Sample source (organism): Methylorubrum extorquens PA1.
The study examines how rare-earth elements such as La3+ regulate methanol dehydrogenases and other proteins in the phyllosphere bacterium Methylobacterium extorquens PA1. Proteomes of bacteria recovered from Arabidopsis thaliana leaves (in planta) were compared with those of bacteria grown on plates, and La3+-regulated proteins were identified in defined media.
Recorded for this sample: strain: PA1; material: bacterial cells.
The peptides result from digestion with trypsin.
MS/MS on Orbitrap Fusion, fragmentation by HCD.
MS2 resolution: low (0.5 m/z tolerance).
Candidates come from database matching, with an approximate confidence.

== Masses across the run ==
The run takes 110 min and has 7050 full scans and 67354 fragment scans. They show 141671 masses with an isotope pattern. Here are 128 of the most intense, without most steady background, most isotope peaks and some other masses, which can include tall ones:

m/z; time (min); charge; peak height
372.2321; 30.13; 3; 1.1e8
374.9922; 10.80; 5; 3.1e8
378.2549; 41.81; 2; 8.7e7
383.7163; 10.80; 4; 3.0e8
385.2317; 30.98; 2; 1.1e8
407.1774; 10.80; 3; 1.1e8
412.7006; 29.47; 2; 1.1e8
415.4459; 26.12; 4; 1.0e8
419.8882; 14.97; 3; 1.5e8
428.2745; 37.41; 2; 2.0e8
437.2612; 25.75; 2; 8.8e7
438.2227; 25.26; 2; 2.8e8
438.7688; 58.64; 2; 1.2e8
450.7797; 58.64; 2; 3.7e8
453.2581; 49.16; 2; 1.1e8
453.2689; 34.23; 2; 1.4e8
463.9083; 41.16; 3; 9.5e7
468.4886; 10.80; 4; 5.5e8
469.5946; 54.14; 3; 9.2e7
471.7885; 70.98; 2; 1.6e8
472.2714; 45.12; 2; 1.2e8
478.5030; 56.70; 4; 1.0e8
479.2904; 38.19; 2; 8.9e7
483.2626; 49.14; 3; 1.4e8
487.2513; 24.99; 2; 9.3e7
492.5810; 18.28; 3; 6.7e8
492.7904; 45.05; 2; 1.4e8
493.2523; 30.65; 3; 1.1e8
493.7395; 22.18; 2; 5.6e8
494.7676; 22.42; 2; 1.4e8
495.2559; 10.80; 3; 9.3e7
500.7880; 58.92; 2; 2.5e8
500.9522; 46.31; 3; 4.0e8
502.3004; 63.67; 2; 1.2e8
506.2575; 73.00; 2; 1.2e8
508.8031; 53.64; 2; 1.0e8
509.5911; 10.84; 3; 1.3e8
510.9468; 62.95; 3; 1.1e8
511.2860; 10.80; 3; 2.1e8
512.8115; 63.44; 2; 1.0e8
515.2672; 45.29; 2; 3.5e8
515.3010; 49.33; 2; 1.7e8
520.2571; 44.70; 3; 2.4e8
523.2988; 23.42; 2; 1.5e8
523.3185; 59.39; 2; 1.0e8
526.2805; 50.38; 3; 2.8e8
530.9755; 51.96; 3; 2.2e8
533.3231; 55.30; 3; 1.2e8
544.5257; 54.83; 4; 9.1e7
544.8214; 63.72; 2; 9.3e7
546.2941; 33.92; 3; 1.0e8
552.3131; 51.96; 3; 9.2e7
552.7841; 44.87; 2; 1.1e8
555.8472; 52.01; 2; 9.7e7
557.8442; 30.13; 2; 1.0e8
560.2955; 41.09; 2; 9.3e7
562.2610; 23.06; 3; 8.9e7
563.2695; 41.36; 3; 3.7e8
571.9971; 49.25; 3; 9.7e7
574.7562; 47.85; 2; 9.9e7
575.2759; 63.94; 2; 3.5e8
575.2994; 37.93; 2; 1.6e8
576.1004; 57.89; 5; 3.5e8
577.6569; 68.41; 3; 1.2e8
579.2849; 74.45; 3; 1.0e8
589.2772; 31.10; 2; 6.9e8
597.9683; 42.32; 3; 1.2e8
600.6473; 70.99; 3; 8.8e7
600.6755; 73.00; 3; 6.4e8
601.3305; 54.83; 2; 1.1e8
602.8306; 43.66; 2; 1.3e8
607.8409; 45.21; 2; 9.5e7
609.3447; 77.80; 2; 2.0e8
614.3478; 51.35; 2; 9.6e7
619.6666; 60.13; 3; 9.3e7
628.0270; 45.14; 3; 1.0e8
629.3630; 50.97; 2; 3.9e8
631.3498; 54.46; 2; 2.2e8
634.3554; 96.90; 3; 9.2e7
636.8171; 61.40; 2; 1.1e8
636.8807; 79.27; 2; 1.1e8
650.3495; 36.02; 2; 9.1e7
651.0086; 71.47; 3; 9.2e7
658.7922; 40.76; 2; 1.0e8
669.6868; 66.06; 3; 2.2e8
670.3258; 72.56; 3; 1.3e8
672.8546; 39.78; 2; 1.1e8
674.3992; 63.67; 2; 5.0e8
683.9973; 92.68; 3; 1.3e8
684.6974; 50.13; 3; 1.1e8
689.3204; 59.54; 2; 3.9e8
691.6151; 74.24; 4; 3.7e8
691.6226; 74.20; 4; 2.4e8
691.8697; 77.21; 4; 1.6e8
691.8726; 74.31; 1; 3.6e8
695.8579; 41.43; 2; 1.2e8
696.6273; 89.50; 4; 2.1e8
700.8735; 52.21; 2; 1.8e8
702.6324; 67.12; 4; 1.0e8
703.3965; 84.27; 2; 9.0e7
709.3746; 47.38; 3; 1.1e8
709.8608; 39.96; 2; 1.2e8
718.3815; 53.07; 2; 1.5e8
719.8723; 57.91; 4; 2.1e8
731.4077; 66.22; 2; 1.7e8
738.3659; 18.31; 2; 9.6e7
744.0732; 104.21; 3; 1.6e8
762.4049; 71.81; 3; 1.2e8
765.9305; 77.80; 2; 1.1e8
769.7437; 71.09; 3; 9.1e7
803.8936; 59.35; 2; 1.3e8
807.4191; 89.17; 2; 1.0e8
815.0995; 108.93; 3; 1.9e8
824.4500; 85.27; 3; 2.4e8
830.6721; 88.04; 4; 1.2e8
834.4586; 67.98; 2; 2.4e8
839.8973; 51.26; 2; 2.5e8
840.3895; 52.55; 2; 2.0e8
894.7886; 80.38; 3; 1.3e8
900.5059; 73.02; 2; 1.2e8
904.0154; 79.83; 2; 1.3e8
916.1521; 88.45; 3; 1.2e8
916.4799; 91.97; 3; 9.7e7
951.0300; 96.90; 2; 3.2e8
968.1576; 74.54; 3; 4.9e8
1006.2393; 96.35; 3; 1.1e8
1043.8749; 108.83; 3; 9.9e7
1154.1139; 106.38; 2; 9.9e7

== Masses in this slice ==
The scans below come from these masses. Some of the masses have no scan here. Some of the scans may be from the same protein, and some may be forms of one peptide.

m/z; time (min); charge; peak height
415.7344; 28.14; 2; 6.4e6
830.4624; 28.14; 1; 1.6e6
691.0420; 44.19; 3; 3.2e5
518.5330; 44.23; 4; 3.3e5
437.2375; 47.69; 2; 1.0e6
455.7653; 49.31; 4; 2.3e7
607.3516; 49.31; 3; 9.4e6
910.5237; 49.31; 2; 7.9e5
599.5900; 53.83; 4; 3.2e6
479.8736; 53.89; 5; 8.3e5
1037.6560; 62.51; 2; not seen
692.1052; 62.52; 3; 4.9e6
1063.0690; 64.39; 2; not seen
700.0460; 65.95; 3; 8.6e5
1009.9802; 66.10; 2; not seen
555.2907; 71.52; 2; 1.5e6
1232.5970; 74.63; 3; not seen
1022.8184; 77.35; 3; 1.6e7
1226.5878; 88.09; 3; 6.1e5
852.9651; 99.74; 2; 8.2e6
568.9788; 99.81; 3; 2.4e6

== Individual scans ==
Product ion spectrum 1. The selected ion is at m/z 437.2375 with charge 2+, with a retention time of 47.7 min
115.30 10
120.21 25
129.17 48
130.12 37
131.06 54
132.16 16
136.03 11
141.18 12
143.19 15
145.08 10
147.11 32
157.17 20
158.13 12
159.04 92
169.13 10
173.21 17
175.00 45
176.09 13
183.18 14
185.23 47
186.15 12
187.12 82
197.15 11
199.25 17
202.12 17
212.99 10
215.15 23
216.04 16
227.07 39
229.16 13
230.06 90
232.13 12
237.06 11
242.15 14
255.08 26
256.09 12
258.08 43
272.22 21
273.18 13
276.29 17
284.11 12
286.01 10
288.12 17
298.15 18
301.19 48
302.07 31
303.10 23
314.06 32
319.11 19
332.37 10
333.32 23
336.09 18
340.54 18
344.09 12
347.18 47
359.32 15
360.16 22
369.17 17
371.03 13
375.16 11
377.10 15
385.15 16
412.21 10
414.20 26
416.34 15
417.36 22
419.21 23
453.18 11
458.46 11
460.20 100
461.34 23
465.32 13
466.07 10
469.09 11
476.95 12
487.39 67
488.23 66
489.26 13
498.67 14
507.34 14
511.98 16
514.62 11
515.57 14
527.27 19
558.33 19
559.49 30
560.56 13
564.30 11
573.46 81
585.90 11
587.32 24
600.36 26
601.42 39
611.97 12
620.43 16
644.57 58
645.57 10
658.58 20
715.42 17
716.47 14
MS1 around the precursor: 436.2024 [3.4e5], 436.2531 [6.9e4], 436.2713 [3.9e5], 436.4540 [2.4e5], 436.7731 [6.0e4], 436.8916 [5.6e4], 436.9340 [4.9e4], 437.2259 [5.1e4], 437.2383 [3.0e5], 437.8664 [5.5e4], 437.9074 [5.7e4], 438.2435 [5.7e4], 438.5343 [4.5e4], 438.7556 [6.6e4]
Peak annotations: 147.11 y1 +K; 347.18 y3 +AE; 460.20 y4 +I; 573.46 y5 +I; 644.57 y6 +A; 715.42 y7 +A; 159.04 b1 +[Carbamyl]-D; 230.06 b2 +A; 301.19 b3 +A; 414.20 b4 +I; 527.27 b5 +I; 129.17 y1-18; 131.06 a1; 202.12 a2; 461.34 y4 13C; 645.57 y6 13C
Hits:
1. [Carbamyl]-DAAIIAEK | probable, 90%
From: DNA-directed RNA polymerase subunit beta' (rpoC, A9W8N9, Methylorubrum extorquens)

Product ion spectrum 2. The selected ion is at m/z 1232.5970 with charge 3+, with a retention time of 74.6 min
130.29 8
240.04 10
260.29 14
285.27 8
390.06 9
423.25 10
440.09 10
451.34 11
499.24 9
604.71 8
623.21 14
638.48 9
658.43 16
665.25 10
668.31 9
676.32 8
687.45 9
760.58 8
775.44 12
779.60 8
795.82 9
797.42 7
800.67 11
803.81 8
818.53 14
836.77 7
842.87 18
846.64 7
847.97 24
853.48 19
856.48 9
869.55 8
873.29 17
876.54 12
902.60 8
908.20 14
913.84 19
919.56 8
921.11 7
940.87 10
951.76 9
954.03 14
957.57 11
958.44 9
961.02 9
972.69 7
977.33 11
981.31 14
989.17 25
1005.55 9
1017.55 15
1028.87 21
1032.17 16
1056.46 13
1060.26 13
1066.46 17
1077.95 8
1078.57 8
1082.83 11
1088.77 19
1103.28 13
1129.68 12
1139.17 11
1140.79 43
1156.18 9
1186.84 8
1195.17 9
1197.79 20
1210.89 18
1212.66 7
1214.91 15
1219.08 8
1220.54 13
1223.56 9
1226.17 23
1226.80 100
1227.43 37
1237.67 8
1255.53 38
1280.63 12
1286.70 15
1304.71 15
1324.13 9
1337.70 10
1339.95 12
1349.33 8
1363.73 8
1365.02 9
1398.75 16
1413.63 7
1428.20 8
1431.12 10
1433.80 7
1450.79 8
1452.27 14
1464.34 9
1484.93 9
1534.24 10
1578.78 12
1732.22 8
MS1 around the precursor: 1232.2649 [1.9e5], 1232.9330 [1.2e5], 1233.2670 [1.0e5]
Peak annotations: none
Hits: no peptide assigned

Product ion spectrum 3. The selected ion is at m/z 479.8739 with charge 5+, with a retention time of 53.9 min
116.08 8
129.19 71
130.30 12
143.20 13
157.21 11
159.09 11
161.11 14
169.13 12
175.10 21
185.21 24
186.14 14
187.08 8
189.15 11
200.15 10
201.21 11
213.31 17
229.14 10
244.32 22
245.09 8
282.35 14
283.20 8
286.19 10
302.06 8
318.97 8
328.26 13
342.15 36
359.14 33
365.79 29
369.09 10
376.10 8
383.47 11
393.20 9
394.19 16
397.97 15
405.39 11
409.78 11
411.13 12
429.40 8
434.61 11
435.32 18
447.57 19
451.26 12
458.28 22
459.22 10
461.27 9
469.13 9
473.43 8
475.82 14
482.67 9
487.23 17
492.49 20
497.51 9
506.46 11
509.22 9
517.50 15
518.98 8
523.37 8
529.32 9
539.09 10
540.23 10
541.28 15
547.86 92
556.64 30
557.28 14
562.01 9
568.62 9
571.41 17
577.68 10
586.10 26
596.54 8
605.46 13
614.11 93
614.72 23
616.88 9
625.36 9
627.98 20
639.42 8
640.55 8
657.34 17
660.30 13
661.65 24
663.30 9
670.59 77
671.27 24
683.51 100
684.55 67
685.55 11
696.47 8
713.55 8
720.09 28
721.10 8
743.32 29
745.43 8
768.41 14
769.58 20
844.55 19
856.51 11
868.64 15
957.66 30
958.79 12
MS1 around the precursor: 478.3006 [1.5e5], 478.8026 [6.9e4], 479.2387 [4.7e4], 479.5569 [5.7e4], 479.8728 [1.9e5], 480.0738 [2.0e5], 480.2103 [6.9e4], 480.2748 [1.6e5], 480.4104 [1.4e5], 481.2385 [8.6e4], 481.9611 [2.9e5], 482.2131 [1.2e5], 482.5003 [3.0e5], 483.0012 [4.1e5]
Peak annotations: 175.10 y1 +R; 359.14 y3 +LA; 487.23 y4 +K; 683.51 y6 +PV; 868.64 y8 +GK; 614.11 y11^2 +DQD; 670.59 y12^2 +L; 720.09 y13^2 +V; 189.15 b2 +TS; 713.55 b7; 844.55 b8 +M; 957.66 b9 +L; 161.11 a2; 342.15 y6^2 or y3-17; 958.79 b9 13C
Hits:
1. TSDLKPAMLVLDQDGKPVKLAR | secure, 99%
From: DNA-directed RNA polymerase subunit beta' (rpoC, A9W8N9, Methylorubrum extorquens)

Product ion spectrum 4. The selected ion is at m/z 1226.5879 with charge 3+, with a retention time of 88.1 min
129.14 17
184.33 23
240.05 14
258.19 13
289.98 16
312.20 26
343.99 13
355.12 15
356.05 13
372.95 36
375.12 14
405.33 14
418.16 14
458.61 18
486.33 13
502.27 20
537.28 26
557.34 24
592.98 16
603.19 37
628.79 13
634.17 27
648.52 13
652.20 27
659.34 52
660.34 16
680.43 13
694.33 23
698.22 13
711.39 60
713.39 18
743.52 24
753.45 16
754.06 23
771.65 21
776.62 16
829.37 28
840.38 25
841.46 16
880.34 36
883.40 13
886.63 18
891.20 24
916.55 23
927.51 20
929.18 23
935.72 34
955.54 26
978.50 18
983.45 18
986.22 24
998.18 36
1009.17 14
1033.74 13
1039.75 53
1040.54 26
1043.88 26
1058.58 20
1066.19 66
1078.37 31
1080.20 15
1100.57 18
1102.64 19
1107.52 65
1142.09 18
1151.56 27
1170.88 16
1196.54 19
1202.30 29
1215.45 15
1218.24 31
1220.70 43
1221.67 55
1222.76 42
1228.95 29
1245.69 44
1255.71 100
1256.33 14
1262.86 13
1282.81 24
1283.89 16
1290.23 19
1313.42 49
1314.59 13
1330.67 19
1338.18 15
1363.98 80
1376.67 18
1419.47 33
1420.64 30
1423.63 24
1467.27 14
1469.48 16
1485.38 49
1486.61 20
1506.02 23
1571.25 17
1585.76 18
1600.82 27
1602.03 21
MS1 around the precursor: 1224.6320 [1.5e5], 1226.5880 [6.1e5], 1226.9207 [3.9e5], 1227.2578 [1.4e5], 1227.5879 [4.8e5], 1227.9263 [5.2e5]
Peak annotations: 537.28 y4; 652.20 y5 +D; 1066.19 y9; 1039.75 y18^2; 1419.47 y26^2; 711.39 b6; 840.38 b7 +E; 1485.38 b14; 743.52 b14^2; 1170.88 b22^2; 1228.95 b23^2 +D; 1571.25 b29^2; 634.17 y5-18; 694.33 b6-17; 955.54 b18-18^2; 1220.70 p-18^3; 841.46 b7 13C
Hits:
1. [Gln->pyro-Glu]-QMLQKVEITDGGDSDILTGDQIDRTELADFNEK | probable, 90%
From: DNA-directed RNA polymerase subunit beta' (rpoC, A9W8N9, Methylorubrum extorquens)

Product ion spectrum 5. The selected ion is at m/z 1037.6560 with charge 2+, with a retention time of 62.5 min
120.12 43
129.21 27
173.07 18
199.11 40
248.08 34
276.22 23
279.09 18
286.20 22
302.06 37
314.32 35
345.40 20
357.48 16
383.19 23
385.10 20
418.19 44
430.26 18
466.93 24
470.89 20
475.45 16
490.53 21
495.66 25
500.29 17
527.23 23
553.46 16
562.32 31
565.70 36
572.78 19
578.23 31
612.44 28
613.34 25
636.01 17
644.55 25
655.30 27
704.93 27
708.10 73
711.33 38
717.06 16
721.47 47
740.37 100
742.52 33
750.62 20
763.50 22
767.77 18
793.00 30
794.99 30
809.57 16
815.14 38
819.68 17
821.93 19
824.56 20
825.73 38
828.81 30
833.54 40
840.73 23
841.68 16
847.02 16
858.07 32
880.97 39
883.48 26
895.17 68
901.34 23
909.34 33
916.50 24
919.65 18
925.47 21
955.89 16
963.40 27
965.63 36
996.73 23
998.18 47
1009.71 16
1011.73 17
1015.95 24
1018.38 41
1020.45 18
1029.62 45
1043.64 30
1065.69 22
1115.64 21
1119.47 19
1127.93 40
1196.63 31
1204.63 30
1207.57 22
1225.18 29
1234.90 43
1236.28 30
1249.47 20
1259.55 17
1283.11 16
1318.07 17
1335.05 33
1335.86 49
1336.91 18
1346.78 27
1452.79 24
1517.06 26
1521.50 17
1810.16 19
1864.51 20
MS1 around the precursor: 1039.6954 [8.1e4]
Peak annotations: 248.08 y2 +TK; 418.19 y4 +GI; 644.55 y6 +LL; 840.73 y8 +PV; 996.73 y10 +GV; 1335.05 y13 +PIQ; 824.56 y16^2 +GKK; 612.44 b6; 740.37 b7 +K; 1234.90 b12; 1810.16 b18-17; 199.11 a2; 809.57 a8; 1029.62 p-17^2
Hits:
1. LLAEGKKPIQGVPVLLGITK | probable, 90%
From: DNA-directed RNA polymerase subunit beta' (rpoC, A9W8N9, Methylorubrum extorquens)

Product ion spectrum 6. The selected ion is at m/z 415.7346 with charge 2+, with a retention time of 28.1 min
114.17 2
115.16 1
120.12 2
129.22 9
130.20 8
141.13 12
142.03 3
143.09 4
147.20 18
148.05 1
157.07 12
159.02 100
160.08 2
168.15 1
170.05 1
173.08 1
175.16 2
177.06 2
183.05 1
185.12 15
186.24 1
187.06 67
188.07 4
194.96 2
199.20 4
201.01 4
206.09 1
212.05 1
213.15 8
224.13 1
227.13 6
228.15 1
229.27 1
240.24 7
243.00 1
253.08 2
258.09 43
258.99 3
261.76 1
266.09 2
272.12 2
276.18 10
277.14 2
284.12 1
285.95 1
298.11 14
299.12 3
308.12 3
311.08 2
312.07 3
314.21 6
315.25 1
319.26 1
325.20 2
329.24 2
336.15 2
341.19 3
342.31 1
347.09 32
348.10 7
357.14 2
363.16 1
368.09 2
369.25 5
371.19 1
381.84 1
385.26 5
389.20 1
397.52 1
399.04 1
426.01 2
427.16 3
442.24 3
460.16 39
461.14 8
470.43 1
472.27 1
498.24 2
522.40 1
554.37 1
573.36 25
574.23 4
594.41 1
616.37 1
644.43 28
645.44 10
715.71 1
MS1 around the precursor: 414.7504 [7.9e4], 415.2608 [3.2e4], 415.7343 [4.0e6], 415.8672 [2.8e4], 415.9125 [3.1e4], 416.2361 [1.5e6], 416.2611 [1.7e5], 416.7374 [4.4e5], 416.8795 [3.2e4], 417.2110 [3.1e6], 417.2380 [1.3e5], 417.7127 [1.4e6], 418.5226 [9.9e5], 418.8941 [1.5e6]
Relative to scan 1, the neutral mass is about 43.01 Da lighter. The peaks in common include that scan's y1, y3, y4, y5 and y6. Shifted by that mass: that scan's b2 to 187.06, b3 to 258.09.
Peak annotations: 147.20 y1 +K; 276.18 y2 +E; 347.09 y3 +A; 460.16 y4 +I; 573.36 y5 +I; 644.43 y6 +A; 187.06 b2 +DA; 258.09 b3 +A; 329.24 y3-18; 442.24 y4-18; 159.02 a2; 461.14 y4 13C; 574.23 y5 13C; 645.44 y6 13C
Hits:
1. DAAIIAEK | secure, 98%
From: DNA-directed RNA polymerase subunit beta' (rpoC, A9W8N9, Methylorubrum extorquens)

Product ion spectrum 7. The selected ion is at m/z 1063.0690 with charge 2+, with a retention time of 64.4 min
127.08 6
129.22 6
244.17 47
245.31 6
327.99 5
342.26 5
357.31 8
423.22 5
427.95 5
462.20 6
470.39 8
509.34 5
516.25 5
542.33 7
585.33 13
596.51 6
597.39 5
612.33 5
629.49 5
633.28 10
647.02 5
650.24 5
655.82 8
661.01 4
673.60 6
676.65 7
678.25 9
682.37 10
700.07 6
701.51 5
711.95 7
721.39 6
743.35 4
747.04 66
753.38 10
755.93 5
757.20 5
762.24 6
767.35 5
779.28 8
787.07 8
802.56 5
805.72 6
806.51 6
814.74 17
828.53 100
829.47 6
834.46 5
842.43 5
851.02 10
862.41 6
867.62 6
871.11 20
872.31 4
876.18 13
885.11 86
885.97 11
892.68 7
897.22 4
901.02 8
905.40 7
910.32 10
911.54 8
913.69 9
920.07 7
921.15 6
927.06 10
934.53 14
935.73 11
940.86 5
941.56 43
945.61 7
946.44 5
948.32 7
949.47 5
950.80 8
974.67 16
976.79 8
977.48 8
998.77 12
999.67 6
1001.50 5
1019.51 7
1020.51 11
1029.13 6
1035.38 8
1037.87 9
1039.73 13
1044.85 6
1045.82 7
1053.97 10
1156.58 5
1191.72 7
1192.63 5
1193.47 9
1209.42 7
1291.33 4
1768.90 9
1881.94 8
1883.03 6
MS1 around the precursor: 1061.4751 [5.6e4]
Peak annotations: 244.17 y2 +PK; 357.31 y3 +I; 470.39 y4 +L; 633.28 y5 +Y; 1191.72 y11; 585.33 b5; 682.37 b6 +P; 934.53 b8 +HD; 1193.47 b11 +GSD; 747.04 b14^2 +AVE; 828.53 b15^2 +Y; 1768.90 b16 +L; 885.11 b16^2; 1881.94 b17 +I; 941.56 b17^2; 802.56 b7-17; 1053.97 p-18^2; 935.73 b8 13C; 1192.63 y11 13C; 1883.03 b17 13C
Hits:
1. RLTLTPHDGSDAVEYLIPK | secure, 99%
From: DNA-directed RNA polymerase subunit beta' (rpoC, A9W8N9, Methylorubrum extorquens)

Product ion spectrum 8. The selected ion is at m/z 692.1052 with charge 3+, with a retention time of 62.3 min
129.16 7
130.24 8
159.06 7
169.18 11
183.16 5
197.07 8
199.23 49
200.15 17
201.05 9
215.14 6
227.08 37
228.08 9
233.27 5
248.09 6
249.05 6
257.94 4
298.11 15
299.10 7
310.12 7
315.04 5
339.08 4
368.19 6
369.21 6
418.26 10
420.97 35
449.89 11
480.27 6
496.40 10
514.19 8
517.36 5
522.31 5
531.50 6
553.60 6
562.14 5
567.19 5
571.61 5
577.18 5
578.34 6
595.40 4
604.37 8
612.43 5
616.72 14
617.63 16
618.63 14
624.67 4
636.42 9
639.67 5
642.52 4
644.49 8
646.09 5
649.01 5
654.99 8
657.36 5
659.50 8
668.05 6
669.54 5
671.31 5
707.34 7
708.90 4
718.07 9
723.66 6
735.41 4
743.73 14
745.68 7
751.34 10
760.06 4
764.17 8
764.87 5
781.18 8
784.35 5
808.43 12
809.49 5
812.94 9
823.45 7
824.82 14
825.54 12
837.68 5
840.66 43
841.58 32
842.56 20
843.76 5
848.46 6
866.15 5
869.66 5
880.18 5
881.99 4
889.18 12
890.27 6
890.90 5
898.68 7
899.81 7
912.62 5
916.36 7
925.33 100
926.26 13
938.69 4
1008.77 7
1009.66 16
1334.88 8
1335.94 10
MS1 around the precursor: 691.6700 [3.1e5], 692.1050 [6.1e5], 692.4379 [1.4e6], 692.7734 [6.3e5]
The same neutral mass as scan 5, in a different charge state and at about the same time. The peaks in common include that scan's b6, y2, y4, y6, y8, y13 and y16^2.
Peak annotations: 248.09 y2 +TK; 418.26 y4 +GI; 644.49 y6 +LL; 743.73 y7 +V; 840.66 y8 +P; 420.97 y8^2; 1334.88 y13; 668.05 y13^2; 824.82 y16^2 +GKK; 889.18 y17^2 +E; 616.72 y18^3 +A; 227.08 b2 +LL; 298.11 b3 +A; 612.43 b6 +EGK; 837.68 b8 +KP; 617.63 b12^2; 514.19 y5-17; 199.23 a2
Hits:
1. LLAEGKKPIQGVPVLLGITK | secure, 99%
From: DNA-directed RNA polymerase subunit beta' (rpoC, A9W8N9, Methylorubrum extorquens)

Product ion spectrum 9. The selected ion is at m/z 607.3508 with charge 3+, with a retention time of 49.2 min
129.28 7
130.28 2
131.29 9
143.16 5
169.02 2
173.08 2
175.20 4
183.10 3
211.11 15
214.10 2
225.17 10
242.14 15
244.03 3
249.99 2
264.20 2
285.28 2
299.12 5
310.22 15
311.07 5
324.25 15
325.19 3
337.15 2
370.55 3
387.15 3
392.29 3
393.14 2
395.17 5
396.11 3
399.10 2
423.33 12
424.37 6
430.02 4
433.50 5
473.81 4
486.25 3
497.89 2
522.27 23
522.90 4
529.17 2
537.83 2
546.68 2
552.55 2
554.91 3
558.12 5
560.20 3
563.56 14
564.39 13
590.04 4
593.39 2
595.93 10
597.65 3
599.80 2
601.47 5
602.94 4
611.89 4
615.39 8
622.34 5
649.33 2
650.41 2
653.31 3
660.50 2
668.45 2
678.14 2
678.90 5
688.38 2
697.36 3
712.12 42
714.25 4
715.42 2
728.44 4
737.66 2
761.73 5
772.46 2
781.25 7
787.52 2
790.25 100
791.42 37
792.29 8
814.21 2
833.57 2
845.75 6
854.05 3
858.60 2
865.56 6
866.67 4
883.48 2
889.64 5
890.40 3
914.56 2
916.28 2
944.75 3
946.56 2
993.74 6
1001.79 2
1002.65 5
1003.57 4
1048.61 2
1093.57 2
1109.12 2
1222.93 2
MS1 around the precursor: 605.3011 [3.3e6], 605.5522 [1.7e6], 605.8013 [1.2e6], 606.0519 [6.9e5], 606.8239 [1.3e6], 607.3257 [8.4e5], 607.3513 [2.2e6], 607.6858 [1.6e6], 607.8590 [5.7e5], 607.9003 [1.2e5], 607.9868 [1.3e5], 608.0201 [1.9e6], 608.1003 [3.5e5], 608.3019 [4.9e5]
Peak annotations: 175.20 y1 +R; 486.25 y4 +VIV; 615.39 y5 +E; 728.44 y6 +I; 865.56 y7 +H; 993.74 y8 +K; 554.91 y9^2 +D; 611.89 y10^2 +N; 712.12 y12^2 +SI; 790.25 y14^2 +GV; 854.05 y15^2 +Q; 242.14 b2 +LQ; 299.12 b3 +G; 225.17 b2-17; 866.67 y7 13C
Hits:
1. LQGVSINDKHIEVIVR | secure, 99%
From: DNA-directed RNA polymerase subunit beta' (rpoC, A9W8N9, Methylorubrum extorquens)

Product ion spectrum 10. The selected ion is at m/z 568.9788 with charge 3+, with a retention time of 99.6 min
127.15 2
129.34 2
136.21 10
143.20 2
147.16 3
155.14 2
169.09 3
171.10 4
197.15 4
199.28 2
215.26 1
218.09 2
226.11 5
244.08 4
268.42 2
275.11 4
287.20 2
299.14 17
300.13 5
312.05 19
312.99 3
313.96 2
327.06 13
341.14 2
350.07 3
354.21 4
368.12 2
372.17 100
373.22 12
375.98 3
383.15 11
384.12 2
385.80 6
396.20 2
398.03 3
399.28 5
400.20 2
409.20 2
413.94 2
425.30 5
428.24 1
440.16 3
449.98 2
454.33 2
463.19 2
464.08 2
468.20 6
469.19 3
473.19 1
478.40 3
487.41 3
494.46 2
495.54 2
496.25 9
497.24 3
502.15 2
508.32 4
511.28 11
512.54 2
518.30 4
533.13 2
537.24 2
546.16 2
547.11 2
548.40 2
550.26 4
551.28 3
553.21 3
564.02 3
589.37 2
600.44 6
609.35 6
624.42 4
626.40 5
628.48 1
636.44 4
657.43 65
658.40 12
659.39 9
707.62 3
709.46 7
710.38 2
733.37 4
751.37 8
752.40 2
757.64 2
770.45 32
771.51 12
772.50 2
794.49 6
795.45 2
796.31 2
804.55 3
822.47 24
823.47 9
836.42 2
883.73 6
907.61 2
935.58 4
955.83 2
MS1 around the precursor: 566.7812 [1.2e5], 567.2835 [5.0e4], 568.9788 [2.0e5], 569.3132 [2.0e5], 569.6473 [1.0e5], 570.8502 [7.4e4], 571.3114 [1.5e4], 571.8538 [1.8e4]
Peak annotations: 147.16 y1 +K; 275.11 y3 +GA; 372.17 y4 +P; 487.41 y5 +D; 600.44 y6 +L; 657.43 y7 +G; 770.45 y8 +I; 385.80 y8^2; 327.06 b2 +YY; 440.16 b3 +L; 636.44 b5 +PV; 751.37 b6 +D; 822.47 b7 +A; 935.58 b8 +I; 733.37 b6-18; 299.14 a2; 136.21 Imm-Y; 373.22 y4 13C; 658.40 y7 13C; 752.40 b6 13C; 823.47 b7 13C
Hits:
1. YYLPVDAIIGLDPGAK | secure, 99%
From: DNA-directed RNA polymerase subunit beta' (rpoC, A9W8N9, Methylorubrum extorquens)

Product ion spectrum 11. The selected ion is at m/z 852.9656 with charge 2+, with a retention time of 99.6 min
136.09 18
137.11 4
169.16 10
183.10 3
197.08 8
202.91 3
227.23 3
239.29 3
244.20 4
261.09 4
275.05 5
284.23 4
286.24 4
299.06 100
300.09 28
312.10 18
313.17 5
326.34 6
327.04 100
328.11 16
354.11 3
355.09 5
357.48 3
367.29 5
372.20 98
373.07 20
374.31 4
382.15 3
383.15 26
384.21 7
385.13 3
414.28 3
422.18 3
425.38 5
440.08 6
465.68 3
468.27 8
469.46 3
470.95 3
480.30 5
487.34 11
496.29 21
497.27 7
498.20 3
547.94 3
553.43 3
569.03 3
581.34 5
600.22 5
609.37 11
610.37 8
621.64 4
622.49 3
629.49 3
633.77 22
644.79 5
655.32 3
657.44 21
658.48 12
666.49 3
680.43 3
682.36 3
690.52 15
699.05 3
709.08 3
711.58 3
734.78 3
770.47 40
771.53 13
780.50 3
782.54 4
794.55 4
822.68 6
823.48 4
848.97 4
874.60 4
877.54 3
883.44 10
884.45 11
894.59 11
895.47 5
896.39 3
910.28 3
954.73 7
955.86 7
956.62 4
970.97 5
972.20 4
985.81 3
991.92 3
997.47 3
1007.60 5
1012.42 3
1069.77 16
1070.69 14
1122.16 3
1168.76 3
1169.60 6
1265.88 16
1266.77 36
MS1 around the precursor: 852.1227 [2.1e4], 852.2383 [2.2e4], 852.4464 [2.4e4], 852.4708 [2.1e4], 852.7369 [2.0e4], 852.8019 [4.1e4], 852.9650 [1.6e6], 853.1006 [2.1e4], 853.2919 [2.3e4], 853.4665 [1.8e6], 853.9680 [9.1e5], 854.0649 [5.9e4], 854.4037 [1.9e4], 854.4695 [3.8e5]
Same neutral mass as scan 10, in a different charge state and at about the same time. The peaks in common include that scan's b2, y4, y5, y7 and y8.
Peak annotations: 372.20 y4; 487.34 y5 +D; 657.44 y7 +GL; 770.47 y8 +I; 883.44 y9 +I; 954.73 y10 +A; 1069.77 y11 +D; 1168.76 y12 +V; 1265.88 y13 +P; 633.77 y13^2; 327.04 b2 +YY; 422.18 b3-18; 299.06 a2; 794.55 a7; 373.07 y4 13C; 658.48 y7 13C; 771.53 y8 13C; 1070.69 y11 13C
Hits:
1. YYLPVDAIIGLDPGAK | secure, 99%
From: DNA-directed RNA polymerase subunit beta' (rpoC, A9W8N9, Methylorubrum extorquens)

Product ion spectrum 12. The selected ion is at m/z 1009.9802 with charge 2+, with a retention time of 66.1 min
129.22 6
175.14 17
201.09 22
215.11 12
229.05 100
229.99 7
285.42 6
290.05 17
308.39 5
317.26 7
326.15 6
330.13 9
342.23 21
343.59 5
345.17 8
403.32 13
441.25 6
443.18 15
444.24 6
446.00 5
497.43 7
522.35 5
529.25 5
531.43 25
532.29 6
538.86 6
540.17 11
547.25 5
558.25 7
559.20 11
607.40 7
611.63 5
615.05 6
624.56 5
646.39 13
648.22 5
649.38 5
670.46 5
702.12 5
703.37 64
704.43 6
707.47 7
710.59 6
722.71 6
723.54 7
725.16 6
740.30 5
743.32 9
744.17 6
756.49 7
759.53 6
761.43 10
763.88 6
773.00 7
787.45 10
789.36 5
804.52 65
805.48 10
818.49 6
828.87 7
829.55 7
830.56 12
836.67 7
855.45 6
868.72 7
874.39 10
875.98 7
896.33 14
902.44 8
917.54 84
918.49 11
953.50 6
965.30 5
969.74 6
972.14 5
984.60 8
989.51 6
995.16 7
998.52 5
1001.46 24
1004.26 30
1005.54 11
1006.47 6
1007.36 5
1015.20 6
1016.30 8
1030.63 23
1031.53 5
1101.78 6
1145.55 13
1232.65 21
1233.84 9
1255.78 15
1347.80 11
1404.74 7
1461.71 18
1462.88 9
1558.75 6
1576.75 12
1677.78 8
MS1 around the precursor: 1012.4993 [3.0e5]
Peak annotations: 175.14 y1 +R; 290.05 y2 +D; 403.32 y3 +I; 531.43 y4 +Q; 646.39 y5 +D; 703.37 y6 +G; 804.52 y7 +T; 917.54 y8 +L; 1030.63 y9 +I; 1145.55 y10 +D; 1232.65 y11 +S; 1347.80 y12 +D; 1404.74 y13 +G; 1461.71 y14 +G; 1576.75 y15 +D; 1677.78 y16 +T; 229.05 b2 +VE; 342.23 b3 +I; 443.18 b4 +T; 558.25 b5 +D; 787.45 b8 +GGD; 874.39 b9 +S; 989.51 b10 +D; 1558.75 y15-18; 830.56 y16-18^2; 540.17 b5-18; 201.09 a2; 759.53 a8; 444.24 b4 13C; 532.29 y4 13C; 704.43 y6 13C; 805.48 y7 13C; 918.49 y8 13C; 1031.53 y9 13C; 1233.84 y11 13C; 1462.88 y14 13C
Hits:
1. VEITDGGDSDILTGDQIDR | secure, 99%
From: DNA-directed RNA polymerase subunit beta' (rpoC, A9W8N9, Methylorubrum extorquens)

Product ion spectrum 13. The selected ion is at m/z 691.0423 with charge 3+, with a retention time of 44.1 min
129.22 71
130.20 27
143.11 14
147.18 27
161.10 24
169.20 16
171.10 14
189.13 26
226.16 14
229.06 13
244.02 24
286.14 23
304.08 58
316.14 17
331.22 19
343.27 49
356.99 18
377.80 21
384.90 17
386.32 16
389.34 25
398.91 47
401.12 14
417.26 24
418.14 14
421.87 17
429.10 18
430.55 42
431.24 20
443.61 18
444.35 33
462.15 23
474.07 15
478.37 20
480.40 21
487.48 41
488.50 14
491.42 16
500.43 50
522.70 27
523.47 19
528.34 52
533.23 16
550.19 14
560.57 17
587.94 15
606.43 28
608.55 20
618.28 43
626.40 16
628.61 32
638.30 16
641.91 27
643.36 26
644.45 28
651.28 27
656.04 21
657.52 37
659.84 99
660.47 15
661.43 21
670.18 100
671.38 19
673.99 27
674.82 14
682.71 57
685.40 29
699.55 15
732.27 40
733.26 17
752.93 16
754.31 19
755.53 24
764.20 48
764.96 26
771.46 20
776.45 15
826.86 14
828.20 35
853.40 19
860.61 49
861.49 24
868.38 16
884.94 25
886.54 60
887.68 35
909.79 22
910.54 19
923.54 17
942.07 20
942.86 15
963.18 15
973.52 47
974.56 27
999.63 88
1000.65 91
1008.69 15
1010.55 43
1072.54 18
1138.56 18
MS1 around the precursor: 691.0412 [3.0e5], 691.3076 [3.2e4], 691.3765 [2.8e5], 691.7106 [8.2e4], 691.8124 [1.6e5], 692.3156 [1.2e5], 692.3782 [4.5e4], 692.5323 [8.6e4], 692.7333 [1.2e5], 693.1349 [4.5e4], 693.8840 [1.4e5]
Peak annotations: 147.18 y1 +K; 343.27 y3 +PV; 528.34 y5 +GK; 643.36 y6 +D; 771.46 y7 +Q; 886.54 y8 +D; 999.63 y9 +L; 500.43 y9^2; 606.43 y11^2 +LV; 764.20 y14^2 +PAM[Oxidation]; 828.20 y15^2 +K; 942.07 y17^2 +DL; 628.61 y17^3; 657.52 y18^3 +S; 189.13 b2 +TS; 304.08 b3 +D; 417.26 b4 +L; 973.52 b9; 487.48 b9^2; 1072.54 b10 +V; 963.18 b18^2; 129.22 y1-18; 626.40 y6-17; 171.10 b2-18; 286.14 b3-18; 161.10 a2; 887.68 y8 13C; 974.56 b9 13C
Hits:
1. TSDLKPAM[Oxidation]LVLDQDGKPVK | secure, 99%
From: DNA-directed RNA polymerase subunit beta' (rpoC, A9W8N9, Methylorubrum extorquens)

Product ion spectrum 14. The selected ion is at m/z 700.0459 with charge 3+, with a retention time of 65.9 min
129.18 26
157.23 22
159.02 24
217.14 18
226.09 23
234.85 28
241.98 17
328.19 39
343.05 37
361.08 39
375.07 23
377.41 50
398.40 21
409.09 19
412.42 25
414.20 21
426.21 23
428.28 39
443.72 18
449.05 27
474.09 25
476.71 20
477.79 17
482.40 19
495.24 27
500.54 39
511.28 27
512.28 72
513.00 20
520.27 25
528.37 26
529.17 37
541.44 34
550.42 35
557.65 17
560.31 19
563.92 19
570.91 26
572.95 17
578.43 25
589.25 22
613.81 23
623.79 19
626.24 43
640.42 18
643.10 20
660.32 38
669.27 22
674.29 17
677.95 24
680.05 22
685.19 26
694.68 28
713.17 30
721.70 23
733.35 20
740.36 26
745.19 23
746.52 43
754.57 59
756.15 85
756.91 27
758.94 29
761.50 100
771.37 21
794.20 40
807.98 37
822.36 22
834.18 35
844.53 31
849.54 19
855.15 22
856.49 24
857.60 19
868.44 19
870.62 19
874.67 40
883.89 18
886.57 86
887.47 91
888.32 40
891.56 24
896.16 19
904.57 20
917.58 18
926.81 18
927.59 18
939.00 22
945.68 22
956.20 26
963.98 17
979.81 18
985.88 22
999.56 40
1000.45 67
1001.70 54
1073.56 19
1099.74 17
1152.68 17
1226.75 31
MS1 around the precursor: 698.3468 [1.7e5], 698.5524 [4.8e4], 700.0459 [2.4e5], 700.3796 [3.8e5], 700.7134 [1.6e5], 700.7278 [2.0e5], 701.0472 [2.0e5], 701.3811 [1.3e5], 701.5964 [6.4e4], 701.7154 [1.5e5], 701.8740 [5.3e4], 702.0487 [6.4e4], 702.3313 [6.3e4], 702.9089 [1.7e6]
Relative to scan 13, the neutral mass is about 27.01 Da heavier. Shared peaks include scan 13's y3, y5, y7, y8 and y9. Shifted by that mass: scan 13's b9 to 1000.45, b10 to 1099.74.
Peak annotations: 343.05 y3 +PVK; 528.37 y5 +GK; 771.37 y7 +QD; 886.57 y8 +D; 999.56 y9 +L; 756.15 y14^2; 685.19 b6; 887.47 b8 +AM; 1000.45 b9 +L; 1099.74 b10 +V; 511.28 y5-17; 500.54 y9^2 or b9^2; 888.32 b8 13C
Hits:
1. [Carbamyl]-TSDLKPAMLVLDQDGKPVK | uncertain, 55%
From: DNA-directed RNA polymerase subunit beta' (rpoC, A9W8N9, Methylorubrum extorquens), if the peptide is right

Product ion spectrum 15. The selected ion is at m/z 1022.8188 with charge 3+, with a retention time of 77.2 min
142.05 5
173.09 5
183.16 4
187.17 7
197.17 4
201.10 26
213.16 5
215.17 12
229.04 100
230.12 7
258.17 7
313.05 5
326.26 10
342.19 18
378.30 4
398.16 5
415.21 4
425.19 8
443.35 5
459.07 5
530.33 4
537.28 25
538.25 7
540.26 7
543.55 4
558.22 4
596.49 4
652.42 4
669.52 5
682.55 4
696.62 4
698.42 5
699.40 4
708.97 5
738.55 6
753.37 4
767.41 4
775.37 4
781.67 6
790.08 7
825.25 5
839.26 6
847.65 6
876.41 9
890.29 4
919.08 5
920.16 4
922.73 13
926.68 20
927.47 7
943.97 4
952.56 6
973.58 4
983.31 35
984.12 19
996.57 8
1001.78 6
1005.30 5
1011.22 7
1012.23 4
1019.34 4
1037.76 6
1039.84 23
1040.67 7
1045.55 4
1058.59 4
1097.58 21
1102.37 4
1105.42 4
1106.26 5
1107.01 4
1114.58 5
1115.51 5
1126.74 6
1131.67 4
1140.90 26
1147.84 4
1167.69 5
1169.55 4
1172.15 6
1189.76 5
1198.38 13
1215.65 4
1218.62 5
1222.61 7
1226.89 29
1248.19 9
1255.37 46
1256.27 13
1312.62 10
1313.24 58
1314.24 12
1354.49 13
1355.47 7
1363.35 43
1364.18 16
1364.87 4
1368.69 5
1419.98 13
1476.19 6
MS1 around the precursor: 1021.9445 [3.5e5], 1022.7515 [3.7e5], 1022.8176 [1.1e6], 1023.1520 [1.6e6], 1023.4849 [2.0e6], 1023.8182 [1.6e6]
Against scan 12, this peptide measures about 1047.49 Da heavier. The peaks in common include scan 12's b2, b3, b4 and b5. Moved by the same mass: that scan's y1 to 1222.61 (y10 here).
Peak annotations: 537.28 y4; 652.42 y5 +D; 1222.61 y10; 876.41 y15^2; 926.68 y16^2 +T; 983.31 y17^2 +L; 1039.84 y18^2 +I; 1140.90 y20^2 +SD; 1198.38 y21^2 +D; 1226.89 y22^2 +G; 1255.37 y23^2 +G; 1312.62 y24^2 +D; 1363.35 y25^2 +T; 1419.98 y26^2 +I; 229.04 b2 +VE; 342.19 b3 +I; 443.35 b4 +T; 558.22 b5 +D; 1102.37 b11; 1215.65 b12 +L; 922.73 b18^2; 258.17 y2-18; 425.19 b4-18; 540.26 b5-18; 201.10 a2; 1354.49 y25-18^2 or y25-17^2; 538.25 y4 13C
Hits:
1. VEITDGGDSDILTGDQIDRTELADFNEK | secure, 99%
From: DNA-directed RNA polymerase subunit beta' (rpoC, A9W8N9, Methylorubrum extorquens)

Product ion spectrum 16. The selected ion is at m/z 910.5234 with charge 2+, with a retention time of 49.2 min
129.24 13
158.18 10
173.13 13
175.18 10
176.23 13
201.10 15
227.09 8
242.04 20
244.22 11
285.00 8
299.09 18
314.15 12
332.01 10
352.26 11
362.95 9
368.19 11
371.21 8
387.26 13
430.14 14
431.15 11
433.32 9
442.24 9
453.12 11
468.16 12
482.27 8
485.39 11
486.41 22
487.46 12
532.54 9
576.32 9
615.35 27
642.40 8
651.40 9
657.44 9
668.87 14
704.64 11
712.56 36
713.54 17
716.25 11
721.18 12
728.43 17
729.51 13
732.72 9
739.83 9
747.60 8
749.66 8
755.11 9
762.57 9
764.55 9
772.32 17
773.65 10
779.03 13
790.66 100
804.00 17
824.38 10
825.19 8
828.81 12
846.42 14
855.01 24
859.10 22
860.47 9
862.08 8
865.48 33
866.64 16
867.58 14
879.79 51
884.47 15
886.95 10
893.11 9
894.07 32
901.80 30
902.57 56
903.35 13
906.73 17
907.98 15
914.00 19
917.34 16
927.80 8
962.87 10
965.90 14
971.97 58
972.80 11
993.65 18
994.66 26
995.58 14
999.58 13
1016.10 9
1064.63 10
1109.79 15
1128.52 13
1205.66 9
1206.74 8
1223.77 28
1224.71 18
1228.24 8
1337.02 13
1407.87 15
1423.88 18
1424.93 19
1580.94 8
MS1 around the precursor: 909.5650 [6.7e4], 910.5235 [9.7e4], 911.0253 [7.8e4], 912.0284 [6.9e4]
The same neutral mass as scan 9, at another charge and at about the same time. Recurring here: that scan's b2, b3, y1, y4, y5, y6, y7 and y8.
Peak annotations: 175.18 y1 +R; 387.26 y3 +IV; 486.41 y4 +V; 615.35 y5 +E; 728.43 y6 +I; 865.48 y7 +H; 993.65 y8 +K; 242.04 b2 +LQ; 299.09 b3 +G; 485.39 b5 +VS; 712.56 b7 +IN; 1205.66 b11; 468.16 b5-17 or y4-18; 901.80 p-18^2; 713.54 b7 13C; 866.64 y7 13C; 1206.74 b11 13C
Hits:
1. LQGVSINDKHIEVIVR | secure, 99%
From: DNA-directed RNA polymerase subunit beta' (rpoC, A9W8N9, Methylorubrum extorquens)

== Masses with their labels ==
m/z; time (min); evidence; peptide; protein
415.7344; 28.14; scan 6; DAAIIAEK; rpoC
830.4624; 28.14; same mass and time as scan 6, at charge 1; DAAIIAEK; rpoC
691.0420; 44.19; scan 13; TSDLKPAM[Oxidation]LVLDQDGKPVK; rpoC
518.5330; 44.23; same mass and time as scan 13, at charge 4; TSDLKPAM[Oxidation]LVLDQDGKPVK; rpoC
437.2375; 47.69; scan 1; [Carbamyl]-DAAIIAEK; rpoC
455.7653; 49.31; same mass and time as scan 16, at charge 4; LQGVSINDKHIEVIVR; rpoC
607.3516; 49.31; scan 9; LQGVSINDKHIEVIVR; rpoC
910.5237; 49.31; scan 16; LQGVSINDKHIEVIVR; rpoC
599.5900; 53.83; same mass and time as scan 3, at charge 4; TSDLKPAMLVLDQDGKPVKLAR; rpoC
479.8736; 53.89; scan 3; TSDLKPAMLVLDQDGKPVKLAR; rpoC
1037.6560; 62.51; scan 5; LLAEGKKPIQGVPVLLGITK; rpoC
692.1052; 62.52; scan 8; LLAEGKKPIQGVPVLLGITK; rpoC
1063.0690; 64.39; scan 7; RLTLTPHDGSDAVEYLIPK; rpoC
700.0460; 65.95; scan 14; [Carbamyl]-TSDLKPAMLVLDQDGKPVK (uncertain); rpoC, if the peptide is right
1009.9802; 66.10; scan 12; VEITDGGDSDILTGDQIDR; rpoC
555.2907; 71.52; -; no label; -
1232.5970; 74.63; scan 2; no label; -
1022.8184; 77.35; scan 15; VEITDGGDSDILTGDQIDRTELADFNEK; rpoC
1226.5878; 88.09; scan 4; [Gln->pyro-Glu]-QMLQKVEITDGGDSDILTGDQIDRTELADFNEK; rpoC
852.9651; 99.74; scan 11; YYLPVDAIIGLDPGAK; rpoC
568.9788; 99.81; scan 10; YYLPVDAIIGLDPGAK; rpoC

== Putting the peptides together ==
- Scans 1, 3, 4, 5, 6, 7, 8, 9, 10, 11, 12, 13, 15 and 16: 10 peptides of DNA-directed RNA polymerase subunit beta' (rpoC, A9W8N9, Methylorubrum extorquens). These scans cover residues 1074-1095, 1101-1116, 1154-1161, 1176-1194 and 1245-1313 of its 1405 residues. Scan 14 may belong here too.